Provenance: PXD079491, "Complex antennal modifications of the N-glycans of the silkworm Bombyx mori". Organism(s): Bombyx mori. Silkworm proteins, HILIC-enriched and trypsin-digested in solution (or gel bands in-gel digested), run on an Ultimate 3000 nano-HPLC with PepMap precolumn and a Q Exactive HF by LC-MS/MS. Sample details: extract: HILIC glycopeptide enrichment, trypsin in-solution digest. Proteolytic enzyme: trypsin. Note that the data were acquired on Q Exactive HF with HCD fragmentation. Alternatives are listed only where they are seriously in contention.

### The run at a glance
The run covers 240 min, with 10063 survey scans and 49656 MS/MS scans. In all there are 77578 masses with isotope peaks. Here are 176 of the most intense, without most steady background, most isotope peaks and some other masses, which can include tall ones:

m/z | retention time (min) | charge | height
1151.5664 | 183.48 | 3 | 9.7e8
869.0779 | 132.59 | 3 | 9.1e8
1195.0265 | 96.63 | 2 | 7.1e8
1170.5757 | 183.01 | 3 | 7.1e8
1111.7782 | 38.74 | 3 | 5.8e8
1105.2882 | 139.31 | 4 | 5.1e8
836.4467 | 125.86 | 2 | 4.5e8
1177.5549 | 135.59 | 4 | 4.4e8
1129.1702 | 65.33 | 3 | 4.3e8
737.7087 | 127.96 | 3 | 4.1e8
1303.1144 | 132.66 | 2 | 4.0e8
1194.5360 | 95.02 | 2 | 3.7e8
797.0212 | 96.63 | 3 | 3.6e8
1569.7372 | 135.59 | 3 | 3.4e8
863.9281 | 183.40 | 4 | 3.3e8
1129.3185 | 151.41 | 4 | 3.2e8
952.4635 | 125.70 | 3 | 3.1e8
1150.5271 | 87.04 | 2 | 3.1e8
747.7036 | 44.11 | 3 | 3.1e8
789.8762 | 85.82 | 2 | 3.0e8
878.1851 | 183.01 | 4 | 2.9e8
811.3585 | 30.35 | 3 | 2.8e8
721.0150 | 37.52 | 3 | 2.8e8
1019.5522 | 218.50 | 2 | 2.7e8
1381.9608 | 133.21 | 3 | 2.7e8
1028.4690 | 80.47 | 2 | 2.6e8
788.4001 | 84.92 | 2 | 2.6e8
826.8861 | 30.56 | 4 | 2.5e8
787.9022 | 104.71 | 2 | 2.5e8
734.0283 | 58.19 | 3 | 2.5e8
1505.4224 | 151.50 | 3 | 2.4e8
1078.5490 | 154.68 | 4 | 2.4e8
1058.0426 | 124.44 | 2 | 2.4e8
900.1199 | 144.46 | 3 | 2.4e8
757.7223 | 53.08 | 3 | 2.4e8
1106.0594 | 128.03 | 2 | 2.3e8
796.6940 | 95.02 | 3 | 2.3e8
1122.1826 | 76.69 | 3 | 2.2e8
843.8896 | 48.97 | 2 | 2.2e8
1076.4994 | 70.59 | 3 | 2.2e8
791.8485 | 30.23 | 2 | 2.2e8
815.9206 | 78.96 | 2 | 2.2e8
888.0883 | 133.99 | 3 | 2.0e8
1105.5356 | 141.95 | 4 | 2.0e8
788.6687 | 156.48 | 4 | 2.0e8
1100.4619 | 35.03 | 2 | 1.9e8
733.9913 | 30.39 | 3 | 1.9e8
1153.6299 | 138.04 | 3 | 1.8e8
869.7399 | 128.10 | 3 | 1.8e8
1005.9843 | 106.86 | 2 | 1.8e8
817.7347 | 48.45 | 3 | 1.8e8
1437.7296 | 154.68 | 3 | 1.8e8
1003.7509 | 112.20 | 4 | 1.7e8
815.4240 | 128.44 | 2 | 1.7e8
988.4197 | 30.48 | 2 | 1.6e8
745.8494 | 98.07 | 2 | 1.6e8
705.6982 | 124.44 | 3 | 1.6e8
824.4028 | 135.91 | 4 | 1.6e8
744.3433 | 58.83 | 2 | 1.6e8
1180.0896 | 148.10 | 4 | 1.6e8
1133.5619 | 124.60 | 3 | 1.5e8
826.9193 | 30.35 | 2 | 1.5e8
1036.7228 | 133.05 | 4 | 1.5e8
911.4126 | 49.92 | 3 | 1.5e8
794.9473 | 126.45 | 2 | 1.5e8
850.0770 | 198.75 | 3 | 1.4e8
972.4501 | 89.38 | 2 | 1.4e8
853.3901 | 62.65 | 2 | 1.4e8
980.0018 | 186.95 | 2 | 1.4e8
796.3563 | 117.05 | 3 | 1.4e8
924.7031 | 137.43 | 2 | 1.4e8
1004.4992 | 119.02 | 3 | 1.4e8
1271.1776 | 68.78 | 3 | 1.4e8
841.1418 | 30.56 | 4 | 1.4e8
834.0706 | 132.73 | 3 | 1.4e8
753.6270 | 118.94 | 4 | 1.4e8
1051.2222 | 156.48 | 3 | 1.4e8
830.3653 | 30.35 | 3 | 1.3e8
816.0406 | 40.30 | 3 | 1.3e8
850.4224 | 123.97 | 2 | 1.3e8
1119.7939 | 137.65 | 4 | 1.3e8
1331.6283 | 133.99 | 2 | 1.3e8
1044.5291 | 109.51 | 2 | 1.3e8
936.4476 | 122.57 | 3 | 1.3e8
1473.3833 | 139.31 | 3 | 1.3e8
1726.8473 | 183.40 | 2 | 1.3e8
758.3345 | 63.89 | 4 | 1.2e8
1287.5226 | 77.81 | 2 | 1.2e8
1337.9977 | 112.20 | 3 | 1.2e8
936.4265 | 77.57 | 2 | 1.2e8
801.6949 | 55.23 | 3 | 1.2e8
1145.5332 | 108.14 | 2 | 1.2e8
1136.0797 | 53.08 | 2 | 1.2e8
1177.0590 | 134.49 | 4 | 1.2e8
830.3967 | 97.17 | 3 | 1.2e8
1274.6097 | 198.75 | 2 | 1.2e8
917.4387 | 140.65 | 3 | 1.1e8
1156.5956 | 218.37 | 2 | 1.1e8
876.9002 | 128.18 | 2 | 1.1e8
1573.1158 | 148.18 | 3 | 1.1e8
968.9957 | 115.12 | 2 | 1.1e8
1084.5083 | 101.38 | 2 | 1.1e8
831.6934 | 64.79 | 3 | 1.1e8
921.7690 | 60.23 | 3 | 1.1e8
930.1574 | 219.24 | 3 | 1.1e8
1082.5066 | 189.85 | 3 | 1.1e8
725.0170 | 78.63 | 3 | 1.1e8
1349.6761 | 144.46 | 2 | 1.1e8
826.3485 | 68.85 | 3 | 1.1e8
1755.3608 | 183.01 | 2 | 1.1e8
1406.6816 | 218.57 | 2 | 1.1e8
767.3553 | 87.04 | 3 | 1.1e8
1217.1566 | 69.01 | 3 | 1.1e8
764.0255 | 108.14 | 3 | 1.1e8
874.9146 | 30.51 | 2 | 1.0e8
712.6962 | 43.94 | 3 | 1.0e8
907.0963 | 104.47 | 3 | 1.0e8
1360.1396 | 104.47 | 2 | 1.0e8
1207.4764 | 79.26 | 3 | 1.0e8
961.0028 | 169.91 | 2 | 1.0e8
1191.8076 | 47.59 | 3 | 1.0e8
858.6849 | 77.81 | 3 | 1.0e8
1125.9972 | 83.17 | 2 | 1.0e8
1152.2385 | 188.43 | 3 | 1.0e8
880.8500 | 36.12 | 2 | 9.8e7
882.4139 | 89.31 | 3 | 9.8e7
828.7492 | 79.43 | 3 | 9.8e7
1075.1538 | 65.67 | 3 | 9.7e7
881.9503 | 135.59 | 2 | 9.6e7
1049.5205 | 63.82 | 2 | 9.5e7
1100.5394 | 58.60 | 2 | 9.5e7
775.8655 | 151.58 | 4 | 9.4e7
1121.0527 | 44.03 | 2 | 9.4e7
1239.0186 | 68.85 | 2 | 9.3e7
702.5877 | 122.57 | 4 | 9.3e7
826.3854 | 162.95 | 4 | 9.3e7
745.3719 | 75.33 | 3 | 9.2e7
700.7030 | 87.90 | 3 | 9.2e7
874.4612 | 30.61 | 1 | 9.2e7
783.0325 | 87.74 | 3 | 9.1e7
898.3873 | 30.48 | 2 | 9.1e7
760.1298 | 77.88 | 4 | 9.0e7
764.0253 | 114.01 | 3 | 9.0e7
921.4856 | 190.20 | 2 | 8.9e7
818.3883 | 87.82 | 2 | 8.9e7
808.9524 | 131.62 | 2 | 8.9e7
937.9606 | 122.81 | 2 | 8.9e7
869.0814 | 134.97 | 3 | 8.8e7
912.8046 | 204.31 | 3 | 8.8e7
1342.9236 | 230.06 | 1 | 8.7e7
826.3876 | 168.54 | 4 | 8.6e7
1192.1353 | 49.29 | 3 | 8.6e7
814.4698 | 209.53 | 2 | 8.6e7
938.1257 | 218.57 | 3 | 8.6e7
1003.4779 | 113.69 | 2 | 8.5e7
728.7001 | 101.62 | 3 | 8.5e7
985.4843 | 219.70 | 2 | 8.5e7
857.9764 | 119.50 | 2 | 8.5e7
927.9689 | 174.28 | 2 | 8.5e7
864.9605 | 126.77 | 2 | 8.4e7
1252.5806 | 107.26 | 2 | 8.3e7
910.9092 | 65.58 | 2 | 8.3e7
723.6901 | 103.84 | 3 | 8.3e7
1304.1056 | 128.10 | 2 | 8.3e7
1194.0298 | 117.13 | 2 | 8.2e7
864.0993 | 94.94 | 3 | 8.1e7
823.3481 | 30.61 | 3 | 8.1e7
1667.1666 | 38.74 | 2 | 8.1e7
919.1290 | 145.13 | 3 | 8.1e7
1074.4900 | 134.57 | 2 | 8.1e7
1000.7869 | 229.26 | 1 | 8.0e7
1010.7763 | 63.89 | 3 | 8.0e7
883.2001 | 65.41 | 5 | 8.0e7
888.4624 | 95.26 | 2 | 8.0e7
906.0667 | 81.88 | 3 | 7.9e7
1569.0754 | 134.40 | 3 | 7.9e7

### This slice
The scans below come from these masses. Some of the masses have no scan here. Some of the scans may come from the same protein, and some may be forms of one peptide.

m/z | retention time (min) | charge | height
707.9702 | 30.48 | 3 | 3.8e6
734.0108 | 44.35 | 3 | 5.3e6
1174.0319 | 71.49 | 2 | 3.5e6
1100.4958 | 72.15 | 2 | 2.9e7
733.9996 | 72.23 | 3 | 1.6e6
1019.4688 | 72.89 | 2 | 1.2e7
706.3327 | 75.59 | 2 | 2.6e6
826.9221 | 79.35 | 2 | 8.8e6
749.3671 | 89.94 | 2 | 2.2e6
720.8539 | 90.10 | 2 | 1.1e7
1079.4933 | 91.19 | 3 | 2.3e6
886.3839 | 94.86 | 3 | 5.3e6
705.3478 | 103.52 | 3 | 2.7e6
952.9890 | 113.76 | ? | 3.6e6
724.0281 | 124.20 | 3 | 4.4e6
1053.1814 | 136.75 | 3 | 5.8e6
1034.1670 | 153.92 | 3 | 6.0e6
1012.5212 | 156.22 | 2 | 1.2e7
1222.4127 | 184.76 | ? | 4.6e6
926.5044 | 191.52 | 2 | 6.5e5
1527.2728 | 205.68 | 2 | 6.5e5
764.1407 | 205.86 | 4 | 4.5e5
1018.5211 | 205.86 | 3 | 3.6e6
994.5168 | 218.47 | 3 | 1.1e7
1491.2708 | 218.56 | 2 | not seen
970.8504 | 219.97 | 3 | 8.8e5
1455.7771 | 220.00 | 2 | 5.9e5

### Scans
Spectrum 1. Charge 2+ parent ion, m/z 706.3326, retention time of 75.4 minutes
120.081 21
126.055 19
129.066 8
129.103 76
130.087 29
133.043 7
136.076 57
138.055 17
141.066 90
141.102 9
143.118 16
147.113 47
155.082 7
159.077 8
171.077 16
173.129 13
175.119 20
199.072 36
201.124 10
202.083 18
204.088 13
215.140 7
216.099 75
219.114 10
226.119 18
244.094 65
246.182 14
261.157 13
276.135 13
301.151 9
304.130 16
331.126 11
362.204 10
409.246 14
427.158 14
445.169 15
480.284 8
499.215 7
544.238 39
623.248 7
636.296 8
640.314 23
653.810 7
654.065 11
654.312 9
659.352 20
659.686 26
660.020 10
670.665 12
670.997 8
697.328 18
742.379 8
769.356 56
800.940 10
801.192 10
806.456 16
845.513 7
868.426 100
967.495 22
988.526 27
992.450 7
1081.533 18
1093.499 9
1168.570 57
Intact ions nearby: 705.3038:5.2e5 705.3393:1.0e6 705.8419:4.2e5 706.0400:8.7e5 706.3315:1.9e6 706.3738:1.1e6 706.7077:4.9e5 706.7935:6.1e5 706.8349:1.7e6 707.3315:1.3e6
Assignments: y1-H2O (129.103) | y1-NH3 (130.087) | immonium C(cam) (133.043) | immonium Y (136.076) | y1 (147.113) | internal-SN (202.083) | a2 (216.099) | b2 (244.094) | y2 (246.182) | internal-SNV (301.151) | b3 (331.126) | y3 (409.246) | b4-H2O (427.158) | b4 (445.169) | y4 (480.284) | b5 (544.238) | y5 (640.314) | prec-H2O 2+ (697.328) | y6 (769.356) | y7 (868.426) | y8 (967.495) | y9 (1081.533) | y10 (1168.570)
Peptide: [+57.0215]-GESNVVEC[+57.0215]AYVK
Confidence: 70%
Protein: Malate dehydrogenase (A0A8R2AS55), if the peptide is right

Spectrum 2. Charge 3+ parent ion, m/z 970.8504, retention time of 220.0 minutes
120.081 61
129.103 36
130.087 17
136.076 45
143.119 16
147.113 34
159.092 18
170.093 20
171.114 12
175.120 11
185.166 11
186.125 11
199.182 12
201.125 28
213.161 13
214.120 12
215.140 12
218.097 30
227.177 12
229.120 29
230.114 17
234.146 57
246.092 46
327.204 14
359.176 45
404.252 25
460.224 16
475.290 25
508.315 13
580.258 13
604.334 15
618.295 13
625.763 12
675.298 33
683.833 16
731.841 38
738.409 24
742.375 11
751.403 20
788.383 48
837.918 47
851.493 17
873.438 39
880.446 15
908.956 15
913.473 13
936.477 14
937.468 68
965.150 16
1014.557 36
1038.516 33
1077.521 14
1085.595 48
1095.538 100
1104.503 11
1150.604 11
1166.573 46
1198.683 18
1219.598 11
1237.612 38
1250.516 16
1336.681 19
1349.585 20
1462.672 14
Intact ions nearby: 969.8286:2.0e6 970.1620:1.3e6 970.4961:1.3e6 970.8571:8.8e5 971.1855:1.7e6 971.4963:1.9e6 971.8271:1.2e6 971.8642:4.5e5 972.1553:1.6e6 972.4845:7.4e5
Assignments: immonium F (120.081) | y1-H2O (129.103) | y1-NH3 (130.087) | immonium Y (136.076) | y1 (147.113) | a2 (201.125) | b2 (229.120) | y4 (508.315) | y6 (738.409) | y7 (851.493) | y8 (1014.557) | y9 (1085.595) | y10 (1198.683)
Peptide: VEASYFTSLDATVVTQIAYITEFTLK
Confidence: 90%
Protein: Translocon-associated protein subunit delta (A0A8R2ALC6)
Probable second peptide in the scan: NMITGTSQADC[+57.0215]AVLIVAAGTGEFEAGISK (3+, m/z 971.15): y2 (234.146) | b2 (246.092) | b3 (359.176) | y4 (404.252) | b4 (460.224) | y5 (475.290) | y6 (604.334) | b6 (618.295) | y7 (751.403) | y8 (880.446) | y9 (937.468) | y10 (1038.516) | y11 (1095.538) | y12 (1166.573) | y13 (1237.612) | b12 (1250.516) | y14 (1336.681) | b13 (1349.585) | b14 (1462.672)

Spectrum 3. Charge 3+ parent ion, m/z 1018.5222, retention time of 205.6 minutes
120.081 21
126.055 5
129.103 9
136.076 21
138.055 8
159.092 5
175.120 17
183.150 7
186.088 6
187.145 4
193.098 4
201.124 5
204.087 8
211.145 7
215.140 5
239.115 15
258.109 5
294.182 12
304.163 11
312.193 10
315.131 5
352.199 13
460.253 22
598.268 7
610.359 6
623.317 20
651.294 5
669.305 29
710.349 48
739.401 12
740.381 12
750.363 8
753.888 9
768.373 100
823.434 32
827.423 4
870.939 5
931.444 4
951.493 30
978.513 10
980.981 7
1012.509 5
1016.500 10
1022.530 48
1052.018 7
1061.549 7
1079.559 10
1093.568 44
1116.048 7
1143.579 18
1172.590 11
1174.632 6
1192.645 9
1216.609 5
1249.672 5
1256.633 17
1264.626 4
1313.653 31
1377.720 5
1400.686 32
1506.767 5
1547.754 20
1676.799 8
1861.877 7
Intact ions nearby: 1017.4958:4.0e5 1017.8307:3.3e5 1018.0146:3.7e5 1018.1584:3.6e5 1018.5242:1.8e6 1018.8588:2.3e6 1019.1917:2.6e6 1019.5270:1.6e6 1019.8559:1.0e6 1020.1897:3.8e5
Assignments: immonium F (120.081) | immonium Y (136.076) | y1 (175.120) | internal-PL-CO (183.150) | internal-GQ (186.088) | internal-LT-CO (187.145) | internal-LS (201.124) | internal-PL (211.145) | internal-LT (215.140) | b2 (239.115) | internal-QE (258.109) | internal-PLT-H2O (294.182) | y2 (304.163) | internal-PLT (312.193) | internal-GQE (315.131) | b3 (352.199) | y4 (460.253) | b5 (598.268) | internal-PLTLGQ (610.359) | y5 (623.317) | b6-H2O (651.294) | b6 (669.305) | y6 (710.349) | a7 (740.381) | b7-H2O (750.363) | b14 2+ (753.888) | b7 (768.373) | y7 (823.434) | b15 2+ (827.423) | b16 2+ (870.939) | y17 2+ (931.444) | y8 (951.493) | b9 (978.513) | b18 2+ (980.981) | prec-H2O 3+ (1012.509) | b19 2+ (1016.500) | y9 (1022.530) | b20 2+ (1052.018) | b10-H2O (1061.549) | b10 (1079.559) | y10 (1093.568) | b21 2+ (1116.048) | y21 2+ (1143.579) | b22 2+ (1172.590) | b11-H2O (1174.632) | b11 (1192.645) | b12 (1249.672) | y11 (1256.633) | y12 (1313.653) | b13 (1377.720) | y13 (1400.686) | b14 (1506.767) | y14 (1547.754) | y15 (1676.799) | y17 (1861.877)
Peptide: THLMDAVPLTLGQEFSGYAAQLSYGVER
Confidence: 99%
Protein: fumarate hydratase (A0A8R2M2S2)

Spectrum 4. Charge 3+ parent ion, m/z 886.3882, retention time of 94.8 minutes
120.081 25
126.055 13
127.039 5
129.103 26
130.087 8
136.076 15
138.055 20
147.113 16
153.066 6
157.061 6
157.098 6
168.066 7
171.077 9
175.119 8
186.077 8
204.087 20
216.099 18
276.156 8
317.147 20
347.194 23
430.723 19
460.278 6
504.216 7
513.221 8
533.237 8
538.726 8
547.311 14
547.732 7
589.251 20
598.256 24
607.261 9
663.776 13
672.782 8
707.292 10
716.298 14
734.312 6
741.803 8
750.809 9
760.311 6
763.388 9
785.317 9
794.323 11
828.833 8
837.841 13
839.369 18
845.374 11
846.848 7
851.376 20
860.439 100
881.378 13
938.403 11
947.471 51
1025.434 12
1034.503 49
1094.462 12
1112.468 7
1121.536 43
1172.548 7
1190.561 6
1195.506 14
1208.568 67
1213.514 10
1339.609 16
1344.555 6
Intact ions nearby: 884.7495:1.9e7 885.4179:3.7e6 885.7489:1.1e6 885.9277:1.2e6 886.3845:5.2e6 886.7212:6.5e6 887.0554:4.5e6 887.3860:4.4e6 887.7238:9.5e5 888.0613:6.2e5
Assignments: immonium F (120.081) | y1-H2O (129.103) | y1-NH3 (130.087) | y1 (147.113) | y9 2+ (589.251) | y14-H2O 2+ (881.378) | b17 2+ (1025.434) | b11 (1195.506)
Peptide: SLSLC[+57.0215]ESTETSERM[+15.9949]C[+57.0215]DFFNTVK
Confidence: 35%
Protein: SOCS7 (A0A8R2APF9), if the peptide is right

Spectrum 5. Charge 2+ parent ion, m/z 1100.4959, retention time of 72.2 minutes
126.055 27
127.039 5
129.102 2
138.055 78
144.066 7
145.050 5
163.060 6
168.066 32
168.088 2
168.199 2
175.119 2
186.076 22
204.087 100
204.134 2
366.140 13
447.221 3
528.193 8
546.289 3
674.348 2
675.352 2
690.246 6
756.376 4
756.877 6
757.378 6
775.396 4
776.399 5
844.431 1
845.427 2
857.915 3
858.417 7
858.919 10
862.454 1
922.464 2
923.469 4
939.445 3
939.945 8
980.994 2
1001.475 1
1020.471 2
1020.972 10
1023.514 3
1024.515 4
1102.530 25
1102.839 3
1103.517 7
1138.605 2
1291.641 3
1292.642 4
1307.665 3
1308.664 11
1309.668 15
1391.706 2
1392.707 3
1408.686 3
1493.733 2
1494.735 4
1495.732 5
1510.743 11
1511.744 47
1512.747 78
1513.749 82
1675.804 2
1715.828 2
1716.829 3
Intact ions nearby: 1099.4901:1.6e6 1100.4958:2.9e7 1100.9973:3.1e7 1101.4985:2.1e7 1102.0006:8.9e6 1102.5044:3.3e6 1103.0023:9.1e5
Assignments: y1-H2O (129.102) | ox HexNAc fragment (138.055) | ox HexNAc fragment (144.066) | ox HexNAc-2H2O (168.066) | ox HexNAc-H2O (186.076) | ox HexNAc (204.087) | y2 (204.134) | ox HexHexNAc (366.140) | y4 (447.221) | ox Hex2HexNAc (528.193) | y5 (546.289) | y6 (674.348) | y7-H2O (757.378) | y7 (775.396) | y8 (922.464) | y9 (1023.514) | Y0 (1307.665) | Y1 (1510.743)
Peptide: GN[+892.3172]ITFTQVQDGK
Confidence: 90%
Protein: Superoxide dismutase [Cu-Zn] (time, Q08J22)

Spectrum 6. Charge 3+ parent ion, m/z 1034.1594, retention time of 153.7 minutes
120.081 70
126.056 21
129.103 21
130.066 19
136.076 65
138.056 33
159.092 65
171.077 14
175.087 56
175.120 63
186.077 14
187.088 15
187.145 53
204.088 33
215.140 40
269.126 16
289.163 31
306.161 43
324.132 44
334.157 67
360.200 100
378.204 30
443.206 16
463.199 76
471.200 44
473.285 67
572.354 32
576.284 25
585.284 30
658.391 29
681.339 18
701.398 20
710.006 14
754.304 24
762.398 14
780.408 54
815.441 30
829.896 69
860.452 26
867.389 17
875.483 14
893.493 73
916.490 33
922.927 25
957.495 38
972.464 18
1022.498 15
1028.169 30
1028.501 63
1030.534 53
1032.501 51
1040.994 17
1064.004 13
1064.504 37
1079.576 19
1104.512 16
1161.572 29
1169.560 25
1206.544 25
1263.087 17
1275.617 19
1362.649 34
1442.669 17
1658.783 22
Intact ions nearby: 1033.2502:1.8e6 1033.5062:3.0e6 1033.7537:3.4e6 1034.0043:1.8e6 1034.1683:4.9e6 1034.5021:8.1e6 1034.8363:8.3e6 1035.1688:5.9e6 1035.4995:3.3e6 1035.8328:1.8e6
Assignments: immonium F (120.081) | immonium W (159.092) | y1 (175.120) | y2 (289.163) | b3 (324.132) | y3 (360.200) | a4 (443.206) | b4 (471.200) | y4 (473.285) | y5 (572.354) | b6 (681.339) | y6 (701.398) | b7-H2O (762.398) | b7 (780.408) | y7 (815.441) | b8-H2O (875.483) | b8 (893.493) | y8 (916.490) | prec-H2O 3+ (1028.169) | prec-NH3 3+ (1028.501) | y9 (1030.534) | b9 (1079.576) | y20 2+ (1104.512) | y10 (1161.572) | y11 (1275.617) | y12 (1362.649)
Peptide: EGHFPLVIWQTGSGTQSNMNTNEVIANR
Confidence: 90%
Protein: fumarate hydratase (A0A8R2M2S2)
Probable second peptide in the scan: FWEIISDEHGIDPTGAYHGDSDLQLER (3+, m/z 1034.15): b2 (334.157) | b3 (463.199) | b4 (576.284) | y5 (658.391) | y7 (860.452) | y9 (1032.501) | y10 (1169.560) | b12 (1442.669) | y15 (1658.783)

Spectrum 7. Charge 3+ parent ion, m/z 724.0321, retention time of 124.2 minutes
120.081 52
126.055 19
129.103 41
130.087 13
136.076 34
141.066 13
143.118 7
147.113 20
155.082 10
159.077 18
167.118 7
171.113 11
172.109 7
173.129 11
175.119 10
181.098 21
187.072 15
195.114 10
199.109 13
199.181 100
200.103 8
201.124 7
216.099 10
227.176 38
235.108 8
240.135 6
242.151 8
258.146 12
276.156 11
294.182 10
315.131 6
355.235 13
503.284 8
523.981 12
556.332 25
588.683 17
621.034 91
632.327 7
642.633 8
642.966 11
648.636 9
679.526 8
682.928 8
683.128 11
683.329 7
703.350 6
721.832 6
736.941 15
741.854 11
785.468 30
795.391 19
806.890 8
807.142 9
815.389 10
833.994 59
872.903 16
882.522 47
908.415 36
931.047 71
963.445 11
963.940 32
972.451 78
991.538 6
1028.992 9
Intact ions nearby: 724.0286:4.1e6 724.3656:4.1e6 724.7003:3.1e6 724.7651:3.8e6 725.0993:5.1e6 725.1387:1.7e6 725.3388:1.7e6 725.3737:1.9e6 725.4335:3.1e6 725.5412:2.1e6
Assignments: immonium F (120.081) | y1-H2O (129.103) | y1-NH3 (130.087) | immonium Y (136.076) | y1 (147.113) | internal-AD-CO (159.077) | internal-QA-CO (172.109) | internal-AD (187.072) | a2 (199.181) | internal-QA (200.103) | b2 (227.176) | internal-FS (235.108) | internal-IQ (242.151) | y2-H2O (258.146) | y2 (276.156) | internal-QAD (315.131) | b3 (355.235) | y4 (503.284) | y5 (632.327) | y16 3+ (648.636) | y12 2+ (741.854) | y6 (795.391) | y13 2+ (815.389) | y14 2+ (872.903) | y15 2+ (908.415) | y16-H2O 2+ (963.445) | y16-NH3 2+ (963.940) | y16 2+ (972.451) | y17 2+ (1028.992)
Peptide: IIQADFSEDDKIYENIEK
Confidence: 99%
Protein: Steroid dehydrogenase (A0A8R2QYZ4)

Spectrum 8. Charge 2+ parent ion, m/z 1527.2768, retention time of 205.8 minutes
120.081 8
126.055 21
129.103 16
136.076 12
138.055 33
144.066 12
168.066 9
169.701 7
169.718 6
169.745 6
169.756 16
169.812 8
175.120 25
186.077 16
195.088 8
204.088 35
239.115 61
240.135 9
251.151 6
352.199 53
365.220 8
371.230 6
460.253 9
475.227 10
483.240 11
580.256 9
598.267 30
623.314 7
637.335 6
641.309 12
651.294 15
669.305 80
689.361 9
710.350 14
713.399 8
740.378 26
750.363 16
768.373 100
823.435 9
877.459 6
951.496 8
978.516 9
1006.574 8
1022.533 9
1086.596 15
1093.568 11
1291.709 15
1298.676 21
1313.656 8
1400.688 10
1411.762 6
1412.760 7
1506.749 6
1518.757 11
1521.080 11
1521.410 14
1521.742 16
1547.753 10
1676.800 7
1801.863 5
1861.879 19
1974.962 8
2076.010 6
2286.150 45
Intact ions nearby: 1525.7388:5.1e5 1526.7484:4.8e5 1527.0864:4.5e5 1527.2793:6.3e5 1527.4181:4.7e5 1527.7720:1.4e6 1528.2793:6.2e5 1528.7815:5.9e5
The same neutral mass as scan 3, in a different charge state and at about the same time. The peaks in common include that scan's y8, y9, y10, y12, y13, y14, y15 and y17.
Assignments: immonium F (120.081) | immonium Y (136.076) | y1 (175.120) | b2 (239.115) | internal-HL (251.151) | b3 (352.199) | y4 (460.253) | b4 (483.240) | b5-H2O (580.256) | b5 (598.267) | y5 (623.314) | a6 (641.309) | b6-H2O (651.294) | b6 (669.305) | y6 (710.350) | a7 (740.378) | b7-H2O (750.363) | b7 (768.373) | y7 (823.435) | y8 (951.496) | b9 (978.516) | y9 (1022.533) | y10 (1093.568) | y12 (1313.656) | y13 (1400.688) | prec-NH3 2+ (1518.757) | y14 (1547.753) | y15 (1676.800) | y17 (1861.879) | y18 (1974.962) | y19 (2076.010) | y21 (2286.150)
Peptide: THLMDAVPLTLGQEFSGYAAQLSYGVER
Confidence: 99%
Protein: fumarate hydratase (A0A8R2M2S2)

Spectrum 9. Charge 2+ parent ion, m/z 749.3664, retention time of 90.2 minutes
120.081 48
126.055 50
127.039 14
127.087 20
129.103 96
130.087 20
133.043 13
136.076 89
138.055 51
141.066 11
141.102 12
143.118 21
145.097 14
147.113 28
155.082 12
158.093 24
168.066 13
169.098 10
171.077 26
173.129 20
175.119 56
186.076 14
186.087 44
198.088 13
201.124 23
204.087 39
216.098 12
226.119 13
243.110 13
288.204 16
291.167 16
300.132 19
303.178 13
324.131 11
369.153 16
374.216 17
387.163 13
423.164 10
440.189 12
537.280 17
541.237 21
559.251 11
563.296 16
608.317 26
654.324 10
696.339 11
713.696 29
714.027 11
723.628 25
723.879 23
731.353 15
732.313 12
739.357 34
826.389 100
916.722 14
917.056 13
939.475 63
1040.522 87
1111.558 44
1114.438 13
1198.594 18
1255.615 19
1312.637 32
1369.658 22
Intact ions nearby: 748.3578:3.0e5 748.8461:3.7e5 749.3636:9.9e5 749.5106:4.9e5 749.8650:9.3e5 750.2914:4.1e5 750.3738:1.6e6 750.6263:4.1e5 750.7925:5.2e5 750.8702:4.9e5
Assignments: immonium Y (136.076) | a2 (158.093) | internal-LS-CO (173.129) | y1 (175.119) | b2 (186.087) | internal-GSA-H2O (198.088) | internal-LS (201.124) | internal-GSA (216.098) | b3 (243.110) | b4 (300.132) | y3 (303.178) | b5-H2O (369.153) | y4 (374.216) | b5 (387.163) | b6-H2O (440.189) | y5 (537.280) | b7-H2O (541.237) | b7 (559.251) | y6 (608.317) | b8-H2O (654.324) | y7 (739.357) | y8 (826.389) | y9 (939.475) | y10 (1040.522) | y11 (1111.558) | y12 (1198.594) | y13 (1255.615) | y14 (1312.637) | y15 (1369.658)
Peptide: [+57.0215]-AGGGSATLSMAYAGAR
Confidence: 85%
Protein: Malate dehydrogenase (A0A8R2AS55)

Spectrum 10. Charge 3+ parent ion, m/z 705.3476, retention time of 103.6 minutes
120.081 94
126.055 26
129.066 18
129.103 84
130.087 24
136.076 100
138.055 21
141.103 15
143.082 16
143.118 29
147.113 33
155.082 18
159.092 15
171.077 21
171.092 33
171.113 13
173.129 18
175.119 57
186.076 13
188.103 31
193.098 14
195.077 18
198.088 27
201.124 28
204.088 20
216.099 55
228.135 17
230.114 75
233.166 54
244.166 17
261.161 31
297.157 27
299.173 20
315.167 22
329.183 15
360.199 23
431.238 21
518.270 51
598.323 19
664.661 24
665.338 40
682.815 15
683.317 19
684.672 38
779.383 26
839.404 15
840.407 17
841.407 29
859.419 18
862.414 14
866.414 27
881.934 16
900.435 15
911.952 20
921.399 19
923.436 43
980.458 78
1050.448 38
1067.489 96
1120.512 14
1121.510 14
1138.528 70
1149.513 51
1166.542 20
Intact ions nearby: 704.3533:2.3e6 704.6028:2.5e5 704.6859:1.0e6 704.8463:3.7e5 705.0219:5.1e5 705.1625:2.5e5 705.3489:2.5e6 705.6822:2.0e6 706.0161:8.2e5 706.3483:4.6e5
Assignments: immonium F (120.081) | internal-AG (129.066) | internal-VA-CO (143.118) | internal-VA (171.113) | internal-TV-CO (173.129) | y1 (175.119) | a2 (188.103) | b2-H2O (198.088) | internal-TV (201.124) | b2 (216.099) | b3-H2O (297.157) | b3 (315.167) | y3 (360.199) | y4 (431.238) | y5 (518.270) | b6-H2O (598.323) | y6 (665.338) | y7 (779.383) | b9-H2O (859.419) | y8 (866.414) | y19 2+ (900.435) | y9 (923.436) | y10 (980.458) | y11 (1067.489) | y12-H2O (1120.512) | y12-NH3 (1121.510) | y12 (1138.528)
Peptide: NTVTSLSSSVASGGSNFSAGQR
Confidence: 99%
Protein: Multidrug resistance-associated protein 4-like (A0A8R2DLJ9)

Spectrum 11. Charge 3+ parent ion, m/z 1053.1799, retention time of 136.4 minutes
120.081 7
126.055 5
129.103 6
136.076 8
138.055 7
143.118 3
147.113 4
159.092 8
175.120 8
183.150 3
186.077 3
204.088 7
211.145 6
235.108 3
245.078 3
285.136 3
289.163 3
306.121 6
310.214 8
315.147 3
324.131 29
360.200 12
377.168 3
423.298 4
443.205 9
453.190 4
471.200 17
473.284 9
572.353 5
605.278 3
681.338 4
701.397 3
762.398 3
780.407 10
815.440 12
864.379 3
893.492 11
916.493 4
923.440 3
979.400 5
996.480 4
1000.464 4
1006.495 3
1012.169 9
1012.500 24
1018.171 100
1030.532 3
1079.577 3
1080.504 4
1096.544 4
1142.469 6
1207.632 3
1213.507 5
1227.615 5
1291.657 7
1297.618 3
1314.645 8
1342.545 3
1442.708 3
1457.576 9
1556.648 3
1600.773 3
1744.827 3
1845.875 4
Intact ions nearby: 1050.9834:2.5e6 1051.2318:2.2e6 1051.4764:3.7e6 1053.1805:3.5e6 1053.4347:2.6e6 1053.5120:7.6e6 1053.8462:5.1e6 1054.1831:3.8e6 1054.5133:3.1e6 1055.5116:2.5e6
Assignments: none
Peptide: no confident match

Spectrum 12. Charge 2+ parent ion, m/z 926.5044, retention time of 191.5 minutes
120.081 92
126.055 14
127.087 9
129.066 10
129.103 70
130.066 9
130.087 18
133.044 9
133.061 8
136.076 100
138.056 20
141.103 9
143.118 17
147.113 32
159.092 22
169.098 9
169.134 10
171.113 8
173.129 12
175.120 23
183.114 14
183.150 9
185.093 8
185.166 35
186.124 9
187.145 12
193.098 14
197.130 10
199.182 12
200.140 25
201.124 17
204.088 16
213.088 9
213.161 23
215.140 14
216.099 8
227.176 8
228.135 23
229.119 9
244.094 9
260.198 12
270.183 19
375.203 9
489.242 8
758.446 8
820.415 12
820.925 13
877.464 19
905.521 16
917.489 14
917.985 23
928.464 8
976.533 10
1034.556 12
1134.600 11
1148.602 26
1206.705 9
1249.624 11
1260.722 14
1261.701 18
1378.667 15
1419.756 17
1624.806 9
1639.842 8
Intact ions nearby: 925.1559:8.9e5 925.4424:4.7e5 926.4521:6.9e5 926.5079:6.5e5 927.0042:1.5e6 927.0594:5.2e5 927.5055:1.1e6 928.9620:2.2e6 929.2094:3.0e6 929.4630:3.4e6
Assignments: immonium F (120.081) | y1-H2O (129.103) | y1-NH3 (130.087) | immonium Y (136.076) | internal-LG-CO (143.118) | y1 (147.113) | internal-LG (171.113) | a2 (185.166) | internal-TL-CO (187.145) | internal-TL-H2O (197.130) | internal-LL-CO (199.182) | internal-LN-CO (200.140) | b2 (213.161) | internal-TL (215.140) | internal-NE-CO (216.099) | internal-LL (227.176) | internal-LN (228.135) | internal-NE (244.094) | y2 (260.198) | b3 (270.183) | y6 (758.446) | y7 (905.521) | prec-H2O 2+ (917.489) | prec-NH3 2+ (917.985) | y8 (1034.556) | y9 (1148.602) | y12 (1419.756) | y14 (1639.842)
Peptide: VLGYGTLNEFEQQLLK
Confidence: 99%
Protein: Malate dehydrogenase (A0A8R2AS55)

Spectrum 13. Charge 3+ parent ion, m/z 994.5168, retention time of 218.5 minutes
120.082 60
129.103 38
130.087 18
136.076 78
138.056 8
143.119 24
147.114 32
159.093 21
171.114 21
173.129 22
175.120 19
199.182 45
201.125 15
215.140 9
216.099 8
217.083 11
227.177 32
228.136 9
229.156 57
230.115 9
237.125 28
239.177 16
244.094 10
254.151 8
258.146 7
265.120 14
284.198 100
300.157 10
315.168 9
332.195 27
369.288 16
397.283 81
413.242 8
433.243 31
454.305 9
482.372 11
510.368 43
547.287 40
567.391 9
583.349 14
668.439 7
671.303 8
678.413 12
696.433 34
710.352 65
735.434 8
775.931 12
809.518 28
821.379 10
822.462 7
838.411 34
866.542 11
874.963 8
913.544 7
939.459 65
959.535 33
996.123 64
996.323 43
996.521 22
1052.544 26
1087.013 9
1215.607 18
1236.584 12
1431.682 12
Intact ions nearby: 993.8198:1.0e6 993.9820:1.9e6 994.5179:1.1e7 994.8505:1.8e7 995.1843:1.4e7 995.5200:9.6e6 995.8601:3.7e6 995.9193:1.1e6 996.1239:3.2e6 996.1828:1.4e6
Assignments: y1-H2O (129.103) | y1-NH3 (130.087) | immonium Y (136.076) | a2 (143.119) | y1 (147.114) | b2 (171.114) | internal-II-CO (199.182) | internal-LT (215.140) | internal-NT (216.099) | internal-SE (217.083) | internal-II (227.177) | internal-IGG (228.136) | internal-TQ (230.115) | y2-NH3 (258.146) | b3 (284.198) | internal-IGE (300.157) | y3-NH3 (315.168) | y3 (332.195) | a4 (369.288) | b4 (397.283) | internal-LIGE (413.242) | y4 (433.243) | a5 (482.372) | b5 (510.368) | y5 (547.287) | b6 (567.391) | a7 (668.439) | b7 (696.433) | y6 (710.352) | b8 (809.518) | y7-NH3 (821.379) | y7 (838.411) | b9 (866.542) | y8 (939.459) | y9 (1052.544) | y20 2+ (1087.013) | y10 (1215.607) | y23 2+ (1236.584) | y12 (1431.682)
Peptide: GIILIGEIGGNAEELASEYLTQYNTGQK
Confidence: 99%
Protein: Succinate--CoA ligase [ADP/GDP-forming] subunit alpha, mitochondrial (101739881, H9JTB8)

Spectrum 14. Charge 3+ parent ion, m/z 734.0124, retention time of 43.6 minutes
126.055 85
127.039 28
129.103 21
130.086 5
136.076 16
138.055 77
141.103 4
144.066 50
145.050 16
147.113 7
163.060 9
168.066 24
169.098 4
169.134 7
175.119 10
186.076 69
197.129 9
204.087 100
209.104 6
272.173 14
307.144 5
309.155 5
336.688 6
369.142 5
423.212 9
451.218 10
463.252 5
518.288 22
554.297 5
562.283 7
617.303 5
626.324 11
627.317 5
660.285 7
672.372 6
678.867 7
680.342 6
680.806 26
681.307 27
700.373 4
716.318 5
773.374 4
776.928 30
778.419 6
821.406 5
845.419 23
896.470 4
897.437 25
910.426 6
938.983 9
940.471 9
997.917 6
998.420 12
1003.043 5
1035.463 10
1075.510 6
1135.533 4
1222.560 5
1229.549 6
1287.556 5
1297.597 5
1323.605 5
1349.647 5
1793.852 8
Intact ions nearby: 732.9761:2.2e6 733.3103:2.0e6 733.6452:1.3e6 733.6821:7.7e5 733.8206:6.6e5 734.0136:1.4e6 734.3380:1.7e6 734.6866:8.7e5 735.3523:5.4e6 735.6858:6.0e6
Assignments: y1-H2O (129.103) | y1-NH3 (130.086) | immonium Y (136.076) | y1 (147.113) | b8 2+ (451.218) | b6 (660.285) | b7 (773.374) | y9 (1035.463) | y11 (1297.597)
Peptide: DAHAQHIQYVDADDQDKTK picked at isotope +2
Confidence: 85%
Protein: Multidrug resistance-associated protein 4-like (A0A8R2DLJ9)

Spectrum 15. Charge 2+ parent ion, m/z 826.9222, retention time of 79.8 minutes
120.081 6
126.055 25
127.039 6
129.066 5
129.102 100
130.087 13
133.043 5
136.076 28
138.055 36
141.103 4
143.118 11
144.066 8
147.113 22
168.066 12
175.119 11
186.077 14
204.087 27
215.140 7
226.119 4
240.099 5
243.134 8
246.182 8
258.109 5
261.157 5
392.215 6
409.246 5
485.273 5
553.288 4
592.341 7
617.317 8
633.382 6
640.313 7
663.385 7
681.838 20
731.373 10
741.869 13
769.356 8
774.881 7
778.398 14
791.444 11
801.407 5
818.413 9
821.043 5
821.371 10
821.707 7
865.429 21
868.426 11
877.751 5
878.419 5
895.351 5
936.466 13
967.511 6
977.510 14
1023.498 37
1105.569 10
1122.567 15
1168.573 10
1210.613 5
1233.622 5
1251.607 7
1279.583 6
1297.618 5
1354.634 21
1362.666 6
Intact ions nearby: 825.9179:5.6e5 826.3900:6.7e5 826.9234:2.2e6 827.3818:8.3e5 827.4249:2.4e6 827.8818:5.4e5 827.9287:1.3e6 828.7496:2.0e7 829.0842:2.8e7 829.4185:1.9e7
Assignments: y1-H2O (129.102) | y1-NH3 (130.087) | immonium C(cam) (133.043) | immonium Y (136.076) | a2 (143.118) | y1 (147.113) | y2 (246.182) | y3-NH3 (392.215) | y3 (409.246) | b5 (485.273) | y5 (640.313) | y13 2+ (741.869) | y6 (769.356) | prec-NH3 2+ (818.413) | y7 (868.426) | y10 (1168.573) | y11 (1297.618) | y12 (1354.634)
Peptide: GLKGESNVVEC[+57.0215]AYVK
Confidence: 99%
Protein: Malate dehydrogenase (A0A8R2AS55)

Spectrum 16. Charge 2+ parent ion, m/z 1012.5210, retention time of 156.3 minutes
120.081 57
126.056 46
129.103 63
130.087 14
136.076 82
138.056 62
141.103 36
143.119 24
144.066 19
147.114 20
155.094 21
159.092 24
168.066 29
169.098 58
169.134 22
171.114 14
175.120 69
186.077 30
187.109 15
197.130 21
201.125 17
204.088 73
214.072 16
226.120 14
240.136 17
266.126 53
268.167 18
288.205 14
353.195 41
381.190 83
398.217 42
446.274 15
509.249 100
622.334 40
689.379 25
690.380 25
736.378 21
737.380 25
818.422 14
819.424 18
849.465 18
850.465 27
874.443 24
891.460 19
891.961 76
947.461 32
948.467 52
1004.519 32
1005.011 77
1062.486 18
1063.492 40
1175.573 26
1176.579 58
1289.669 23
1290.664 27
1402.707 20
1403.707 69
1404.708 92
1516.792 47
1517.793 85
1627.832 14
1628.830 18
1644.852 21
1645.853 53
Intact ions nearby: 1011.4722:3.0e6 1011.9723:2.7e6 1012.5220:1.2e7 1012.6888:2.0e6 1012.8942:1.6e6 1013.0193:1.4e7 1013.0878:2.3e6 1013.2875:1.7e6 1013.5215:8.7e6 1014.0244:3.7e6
Assignments: immonium W (159.092) | y1 (175.120) | b3-H2O (226.120) | y2 (288.205) | a4 (353.195) | b4 (381.190) | y4 (446.274) | b5 (509.249) | b6 (622.334) | y6 (689.379) | b7 (736.378) | y7 (818.422) | b8 (849.465) | y8 (947.461) | y9 (1062.486) | y10 (1175.573) | y12 (1402.707)
Peptide: SGVHQINILDEEGWASLR
Confidence: 99%
Protein: Translocon-associated protein subunit delta (A0A8R2ALC6)

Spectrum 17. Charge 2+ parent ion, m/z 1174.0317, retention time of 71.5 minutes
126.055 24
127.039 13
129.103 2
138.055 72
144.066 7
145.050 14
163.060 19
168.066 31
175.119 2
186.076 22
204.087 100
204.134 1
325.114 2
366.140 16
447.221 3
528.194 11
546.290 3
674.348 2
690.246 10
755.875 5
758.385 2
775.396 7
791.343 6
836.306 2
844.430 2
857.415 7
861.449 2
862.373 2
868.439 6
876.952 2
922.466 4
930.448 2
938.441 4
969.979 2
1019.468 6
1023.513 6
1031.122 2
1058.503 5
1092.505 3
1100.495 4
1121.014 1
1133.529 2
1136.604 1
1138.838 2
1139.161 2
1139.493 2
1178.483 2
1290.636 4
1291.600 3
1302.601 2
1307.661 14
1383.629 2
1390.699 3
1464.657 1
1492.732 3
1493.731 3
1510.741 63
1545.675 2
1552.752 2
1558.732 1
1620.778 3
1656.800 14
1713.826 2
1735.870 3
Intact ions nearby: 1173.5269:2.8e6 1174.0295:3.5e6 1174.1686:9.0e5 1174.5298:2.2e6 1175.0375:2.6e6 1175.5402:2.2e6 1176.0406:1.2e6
Assignments: y1-H2O (129.103) | ox HexNAc fragment (138.055) | ox HexNAc fragment (144.066) | ox HexNAc-2H2O (168.066) | ox HexNAc-H2O (186.076) | ox HexNAc (204.087) | y2 (204.134) | ox HexHexNAc (366.140) | y4 (447.221) | ox Hex2HexNAc (528.194) | y5 (546.290) | y6 (674.348) | Y1 2+ (755.875) | y7 (775.396) | b8-NH3 (844.430) | Y2 2+ (857.415) | b8 (861.449) | y8 (922.466) | Y2+Fuc 2+ (930.448) | Y3 2+ (938.441) | Y4 2+ (1019.468) | y9 (1023.513) | Y5 2+ (1100.495) | y10 (1136.604) | Y0 (1307.661) | Y1 (1510.741) | Y1+Fuc (1656.800) | Y2 (1713.826)
Peptide: GNITFTQVQDGK with an N-glycan of about 1038 Da, composition not settled, taking the precursor as the M+1 isotope peak
Confidence: 90%
Protein: Superoxide dismutase [Cu-Zn] (time, Q08J22)

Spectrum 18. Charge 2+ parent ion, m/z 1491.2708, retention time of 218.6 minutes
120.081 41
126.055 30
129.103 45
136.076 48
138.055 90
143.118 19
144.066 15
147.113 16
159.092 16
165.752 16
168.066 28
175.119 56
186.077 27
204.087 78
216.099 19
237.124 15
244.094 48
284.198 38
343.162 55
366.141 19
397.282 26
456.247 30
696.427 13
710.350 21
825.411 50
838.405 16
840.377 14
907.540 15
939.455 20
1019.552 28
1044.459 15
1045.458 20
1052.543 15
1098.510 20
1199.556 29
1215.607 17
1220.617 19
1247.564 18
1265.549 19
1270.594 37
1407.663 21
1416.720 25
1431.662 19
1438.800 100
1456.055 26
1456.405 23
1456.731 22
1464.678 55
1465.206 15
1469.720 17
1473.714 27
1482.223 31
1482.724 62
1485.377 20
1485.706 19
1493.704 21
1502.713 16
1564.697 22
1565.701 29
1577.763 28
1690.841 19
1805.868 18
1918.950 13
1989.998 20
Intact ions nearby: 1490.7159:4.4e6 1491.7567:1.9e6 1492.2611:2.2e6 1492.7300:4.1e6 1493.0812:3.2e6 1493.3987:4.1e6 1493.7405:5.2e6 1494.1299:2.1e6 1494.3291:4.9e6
The same neutral mass as scan 13, in a different charge state and at about the same time. Shared peaks include scan 13's b7, y1, y6, y7, y8, y9, y10 and y12.
Assignments: y1-H2O (129.103) | immonium Y (136.076) | a2 (143.118) | y1 (147.113) | b3 (284.198) | b4 (397.282) | b7 (696.427) | y6 (710.350) | y7 (838.405) | y8 (939.455) | y9 (1052.543) | y22-NH3 2+ (1199.556) | y10 (1215.607) | y12 (1431.662) | y13 (1502.713)
Peptide: GIILIGEIGGNAEELASEYLTQYNTGQK
Confidence: 90%
Protein: Succinate--CoA ligase [ADP/GDP-forming] subunit alpha, mitochondrial (101739881, H9JTB8)

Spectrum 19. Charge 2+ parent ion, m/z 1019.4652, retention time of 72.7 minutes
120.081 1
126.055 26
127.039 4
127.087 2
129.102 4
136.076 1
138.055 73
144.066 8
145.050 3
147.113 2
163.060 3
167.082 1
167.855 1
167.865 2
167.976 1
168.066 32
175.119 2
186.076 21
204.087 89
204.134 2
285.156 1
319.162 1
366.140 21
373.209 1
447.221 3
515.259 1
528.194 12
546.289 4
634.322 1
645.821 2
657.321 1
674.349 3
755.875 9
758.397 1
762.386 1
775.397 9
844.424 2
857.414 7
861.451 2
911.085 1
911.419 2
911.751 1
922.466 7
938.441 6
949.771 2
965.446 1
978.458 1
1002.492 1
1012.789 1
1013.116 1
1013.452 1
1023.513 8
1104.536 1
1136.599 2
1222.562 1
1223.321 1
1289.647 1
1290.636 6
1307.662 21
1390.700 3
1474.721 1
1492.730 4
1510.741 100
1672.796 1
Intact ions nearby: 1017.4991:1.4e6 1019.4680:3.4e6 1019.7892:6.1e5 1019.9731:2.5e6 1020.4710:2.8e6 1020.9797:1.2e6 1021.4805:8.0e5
Assignments: immonium F (120.081) | y1-H2O (129.102) | ox HexNAc fragment (138.055) | ox HexNAc fragment (144.066) | y1 (147.113) | ox HexNAc-2H2O (168.066) | ox HexNAc-H2O (186.076) | ox HexNAc (204.087) | y2 (204.134) | b3 (285.156) | y3 (319.162) | ox HexHexNAc (366.140) | y4 (447.221) | b5-H2O (515.259) | ox Hex2HexNAc (528.194) | y5 (546.289) | b6 (634.322) | y6-NH3 (657.321) | y6 (674.349) | Y1 2+ (755.875) | b7 (762.386) | y7 (775.397) | b8-NH3 (844.424) | Y2 2+ (857.414) | b8 (861.451) | y8 (922.466) | Y3 2+ (938.441) | y9 (1023.513) | b10 (1104.536) | y10 (1136.599) | Y0 (1307.662) | Y1 (1510.741)
Peptide: GN[+730.2644]ITFTQVQDGK
Confidence: 90%
Protein: Superoxide dismutase [Cu-Zn] (time, Q08J22)

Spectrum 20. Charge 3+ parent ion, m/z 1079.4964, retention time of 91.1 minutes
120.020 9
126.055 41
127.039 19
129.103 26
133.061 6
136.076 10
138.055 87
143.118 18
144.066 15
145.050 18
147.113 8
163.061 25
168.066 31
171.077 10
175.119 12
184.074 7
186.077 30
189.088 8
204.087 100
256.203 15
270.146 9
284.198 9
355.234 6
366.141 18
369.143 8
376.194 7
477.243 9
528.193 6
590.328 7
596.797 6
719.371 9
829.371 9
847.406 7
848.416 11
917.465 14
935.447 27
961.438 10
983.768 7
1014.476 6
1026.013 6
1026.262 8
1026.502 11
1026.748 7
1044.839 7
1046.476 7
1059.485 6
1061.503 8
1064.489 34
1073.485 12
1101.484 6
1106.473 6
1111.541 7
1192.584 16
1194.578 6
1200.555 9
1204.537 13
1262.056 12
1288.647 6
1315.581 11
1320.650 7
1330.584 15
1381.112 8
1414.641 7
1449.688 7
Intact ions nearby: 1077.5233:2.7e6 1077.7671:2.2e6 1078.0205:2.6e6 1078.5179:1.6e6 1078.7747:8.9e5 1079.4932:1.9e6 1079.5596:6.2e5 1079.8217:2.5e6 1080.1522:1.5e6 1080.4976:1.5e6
Assignments: b2-H2O (171.077) | y1 (175.119) | b2 (189.088) | b3-H2O (270.146) | y4 (376.194) | y5 (477.243) | y6 (590.328) | y11 2+ (596.797) | y7 (719.371) | b8 (829.371) | y8 (848.416) | y9 (935.447) | y17 2+ (961.438) | y27 3+ (983.768) | y10-H2O (1046.476) | y19-H2O 2+ (1059.485) | y10 (1064.489) | prec-H2O 3+ (1073.485) | b11 (1101.484) | y11 (1192.584) | b12 (1200.555) | y22 2+ (1204.537) | y23 2+ (1262.056) | b13 (1315.581) | y12 (1320.650) | y24 2+ (1330.584) | y25 2+ (1381.112) | b14 (1414.641) | y13 (1449.688)
Peptide: TSVSTTHDGSQVDVEEDEQKESEELTGSGR
Confidence: 99%
Protein: Multidrug resistance-associated protein 4-like (A0A8R2DLJ9)

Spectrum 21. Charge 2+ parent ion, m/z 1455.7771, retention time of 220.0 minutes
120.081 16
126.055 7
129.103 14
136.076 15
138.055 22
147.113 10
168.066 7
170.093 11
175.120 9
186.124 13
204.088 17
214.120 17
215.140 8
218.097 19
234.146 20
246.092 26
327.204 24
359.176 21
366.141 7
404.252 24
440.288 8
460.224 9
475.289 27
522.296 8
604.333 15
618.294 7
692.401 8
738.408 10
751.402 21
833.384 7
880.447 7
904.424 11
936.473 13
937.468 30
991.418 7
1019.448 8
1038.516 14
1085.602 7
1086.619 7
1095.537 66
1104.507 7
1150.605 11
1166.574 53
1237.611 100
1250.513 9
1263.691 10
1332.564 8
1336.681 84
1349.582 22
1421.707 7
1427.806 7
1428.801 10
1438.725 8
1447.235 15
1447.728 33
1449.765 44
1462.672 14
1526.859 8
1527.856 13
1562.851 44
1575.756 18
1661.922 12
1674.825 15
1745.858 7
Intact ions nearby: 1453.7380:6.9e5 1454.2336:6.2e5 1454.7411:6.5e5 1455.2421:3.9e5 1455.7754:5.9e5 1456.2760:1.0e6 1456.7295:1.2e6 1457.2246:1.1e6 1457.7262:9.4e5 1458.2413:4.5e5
The same neutral mass as scan 2, in a different charge state and at about the same time. The peaks in common include that scan's y1, y6 and y9.
Assignments: immonium F (120.081) | y1-H2O (129.103) | immonium Y (136.076) | y1 (147.113) | y6 (738.408) | y9 (1085.602) | y12 (1427.806) | y12 13C (1428.801) | prec-NH3 2+ (1447.235) | prec-NH3 2+ 13C (1447.728) | y13 (1526.859) | y13 13C (1527.856)
Peptide: VEASYFTSLDATVVTQIAYITEFTLK
Confidence: 60%
Protein: Translocon-associated protein subunit delta (A0A8R2ALC6), if the peptide is right
Probable second peptide in the scan: NMITGTSQADC[+57.0215]AVLIVAAGTGEFEAGISK (2+, m/z 1456.23): y2 (234.146) | b2 (246.092) | b3 (359.176) | y4 (404.252) | b4 (460.224) | y5 (475.289) | y6 (604.333) | b6 (618.294) | y7 (751.402) | b8 (833.384) | y8 (880.447) | b9 (904.424) | y9 (937.468) | b10 (1019.448) | y10 (1038.516) | y11 (1095.537) | y12 (1166.574) | y13 (1237.611) | y14 (1336.681) | y15 (1449.765) | b14 (1462.672) | y16 (1562.851) | b15 (1575.756) | y17 (1661.922) | b16 (1674.825)

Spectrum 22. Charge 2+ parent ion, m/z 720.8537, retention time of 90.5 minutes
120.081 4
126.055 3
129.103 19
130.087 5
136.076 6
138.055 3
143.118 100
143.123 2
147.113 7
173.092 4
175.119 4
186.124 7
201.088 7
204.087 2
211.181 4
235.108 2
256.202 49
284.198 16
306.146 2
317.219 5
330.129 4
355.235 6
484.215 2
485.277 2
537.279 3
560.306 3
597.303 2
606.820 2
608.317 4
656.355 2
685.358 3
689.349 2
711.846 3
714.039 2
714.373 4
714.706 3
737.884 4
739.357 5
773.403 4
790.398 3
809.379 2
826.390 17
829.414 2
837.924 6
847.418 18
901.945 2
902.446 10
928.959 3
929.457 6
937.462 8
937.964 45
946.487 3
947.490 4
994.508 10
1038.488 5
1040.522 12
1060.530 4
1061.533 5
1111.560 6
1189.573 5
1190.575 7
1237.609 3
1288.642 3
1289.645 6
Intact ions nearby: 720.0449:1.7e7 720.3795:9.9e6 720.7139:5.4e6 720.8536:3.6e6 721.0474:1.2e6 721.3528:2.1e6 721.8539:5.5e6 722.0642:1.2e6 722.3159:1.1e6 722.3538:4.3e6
Compared with scan 9, this peptide measures about 57.03 Da lighter. Shared peaks include scan 9's y1, y5, y6, y7, y8, y10 and y11.
Assignments: immonium Y (136.076) | y1 (175.119) | b7-H2O (484.215) | y5 (537.279) | b8-H2O (597.303) | y6 (608.317) | prec-H2O 2+ (711.846) | y7 (739.357) | y8 (826.390) | y10 (1040.522) | y11 (1111.560) | y13-H2O (1237.609)
Peptide: AGGGSATLSMAYAGAR
Confidence: 90%
Protein: Malate dehydrogenase (A0A8R2AS55)

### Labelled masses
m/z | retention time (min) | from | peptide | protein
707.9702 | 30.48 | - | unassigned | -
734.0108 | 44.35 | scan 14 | DAHAQHIQYVDADDQDKTK picked at isotope +2 | Multidrug resistance-associated protein 4-like (A0A8R2DLJ9)
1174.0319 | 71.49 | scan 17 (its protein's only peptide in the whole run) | GNITFTQVQDGK, glycosylated (about 1038 Da of glycan, composition uncertain), taking the precursor as the M+1 isotope peak | time (rests on one peptide)
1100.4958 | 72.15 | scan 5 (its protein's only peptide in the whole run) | GN[+892.3172]ITFTQVQDGK | time (rests on one peptide)
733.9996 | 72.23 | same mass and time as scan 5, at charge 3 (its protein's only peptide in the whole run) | GN[+892.3172]ITFTQVQDGK | time (rests on one peptide)
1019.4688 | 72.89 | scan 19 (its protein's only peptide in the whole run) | GN[+730.2644]ITFTQVQDGK | time (rests on one peptide)
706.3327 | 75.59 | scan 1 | [+57.0215]-GESNVVEC[+57.0215]AYVK (uncertain) | Malate dehydrogenase (A0A8R2AS55), if the peptide is right
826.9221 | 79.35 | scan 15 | GLKGESNVVEC[+57.0215]AYVK | Malate dehydrogenase (A0A8R2AS55)
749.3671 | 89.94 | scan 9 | [+57.0215]-AGGGSATLSMAYAGAR | Malate dehydrogenase (A0A8R2AS55)
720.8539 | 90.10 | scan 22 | AGGGSATLSMAYAGAR | Malate dehydrogenase (A0A8R2AS55)
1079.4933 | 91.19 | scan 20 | TSVSTTHDGSQVDVEEDEQKESEELTGSGR | Multidrug resistance-associated protein 4-like (A0A8R2DLJ9)
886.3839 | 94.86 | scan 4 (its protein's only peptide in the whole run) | SLSLC[+57.0215]ESTETSERM[+15.9949]C[+57.0215]DFFNTVK (only a guess) | SOCS7 (A0A8R2APF9), if the peptide is right (rests on one peptide)
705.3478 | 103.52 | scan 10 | NTVTSLSSSVASGGSNFSAGQR | Multidrug resistance-associated protein 4-like (A0A8R2DLJ9)
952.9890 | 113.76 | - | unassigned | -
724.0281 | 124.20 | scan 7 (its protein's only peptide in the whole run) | IIQADFSEDDKIYENIEK | Steroid dehydrogenase (A0A8R2QYZ4) (rests on one peptide)
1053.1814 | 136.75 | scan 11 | unassigned | -
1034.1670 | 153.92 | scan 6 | EGHFPLVIWQTGSGTQSNMNTNEVIANR | fumarate hydratase (A0A8R2M2S2)
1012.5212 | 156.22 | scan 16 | SGVHQINILDEEGWASLR | Translocon-associated protein subunit delta (A0A8R2ALC6)
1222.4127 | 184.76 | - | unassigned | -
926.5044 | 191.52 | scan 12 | VLGYGTLNEFEQQLLK | Malate dehydrogenase (A0A8R2AS55)
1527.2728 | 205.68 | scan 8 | THLMDAVPLTLGQEFSGYAAQLSYGVER | fumarate hydratase (A0A8R2M2S2)
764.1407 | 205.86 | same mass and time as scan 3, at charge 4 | THLMDAVPLTLGQEFSGYAAQLSYGVER | fumarate hydratase (A0A8R2M2S2)
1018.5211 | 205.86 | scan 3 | THLMDAVPLTLGQEFSGYAAQLSYGVER | fumarate hydratase (A0A8R2M2S2)
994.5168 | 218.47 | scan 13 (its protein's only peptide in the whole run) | GIILIGEIGGNAEELASEYLTQYNTGQK | Succinate--CoA ligase [ADP/GDP-forming] subunit alpha, mitochondrial (H9JTB8) (rests on one peptide)
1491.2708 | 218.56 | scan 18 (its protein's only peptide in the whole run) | GIILIGEIGGNAEELASEYLTQYNTGQK | Succinate--CoA ligase [ADP/GDP-forming] subunit alpha, mitochondrial (H9JTB8) (rests on one peptide)
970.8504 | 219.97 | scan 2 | VEASYFTSLDATVVTQIAYITEFTLK | Translocon-associated protein subunit delta (A0A8R2ALC6)
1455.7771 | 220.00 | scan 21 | VEASYFTSLDATVVTQIAYITEFTLK (uncertain) | Translocon-associated protein subunit delta (A0A8R2ALC6), if the peptide is right

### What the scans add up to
- Scans 2 and 16: 2 peptides of Translocon-associated protein subunit delta (A0A8R2ALC6). These scans cover residues 28-53 and 96-113 of its 169 residues. Scan 21 may belong here too.
- Scans 3, 6 and 8: 2 peptides of fumarate hydratase (A0A8R2M2S2). These scans cover residues 123-150 and 224-251 of its 500 residues.
- Scans 9, 12, 15 and 22: 3 peptides of Malate dehydrogenase (A0A8R2AS55). These scans cover residues 247-262, 270-284 and 307-322 of its 341 residues. Scan 1 may belong here too.
- Scans 10, 14 and 20: 3 peptides of Multidrug resistance-associated protein 4-like (A0A8R2DLJ9). These scans cover residues 677-706, 1216-1237 and 1345-1363 of its 1363 residues.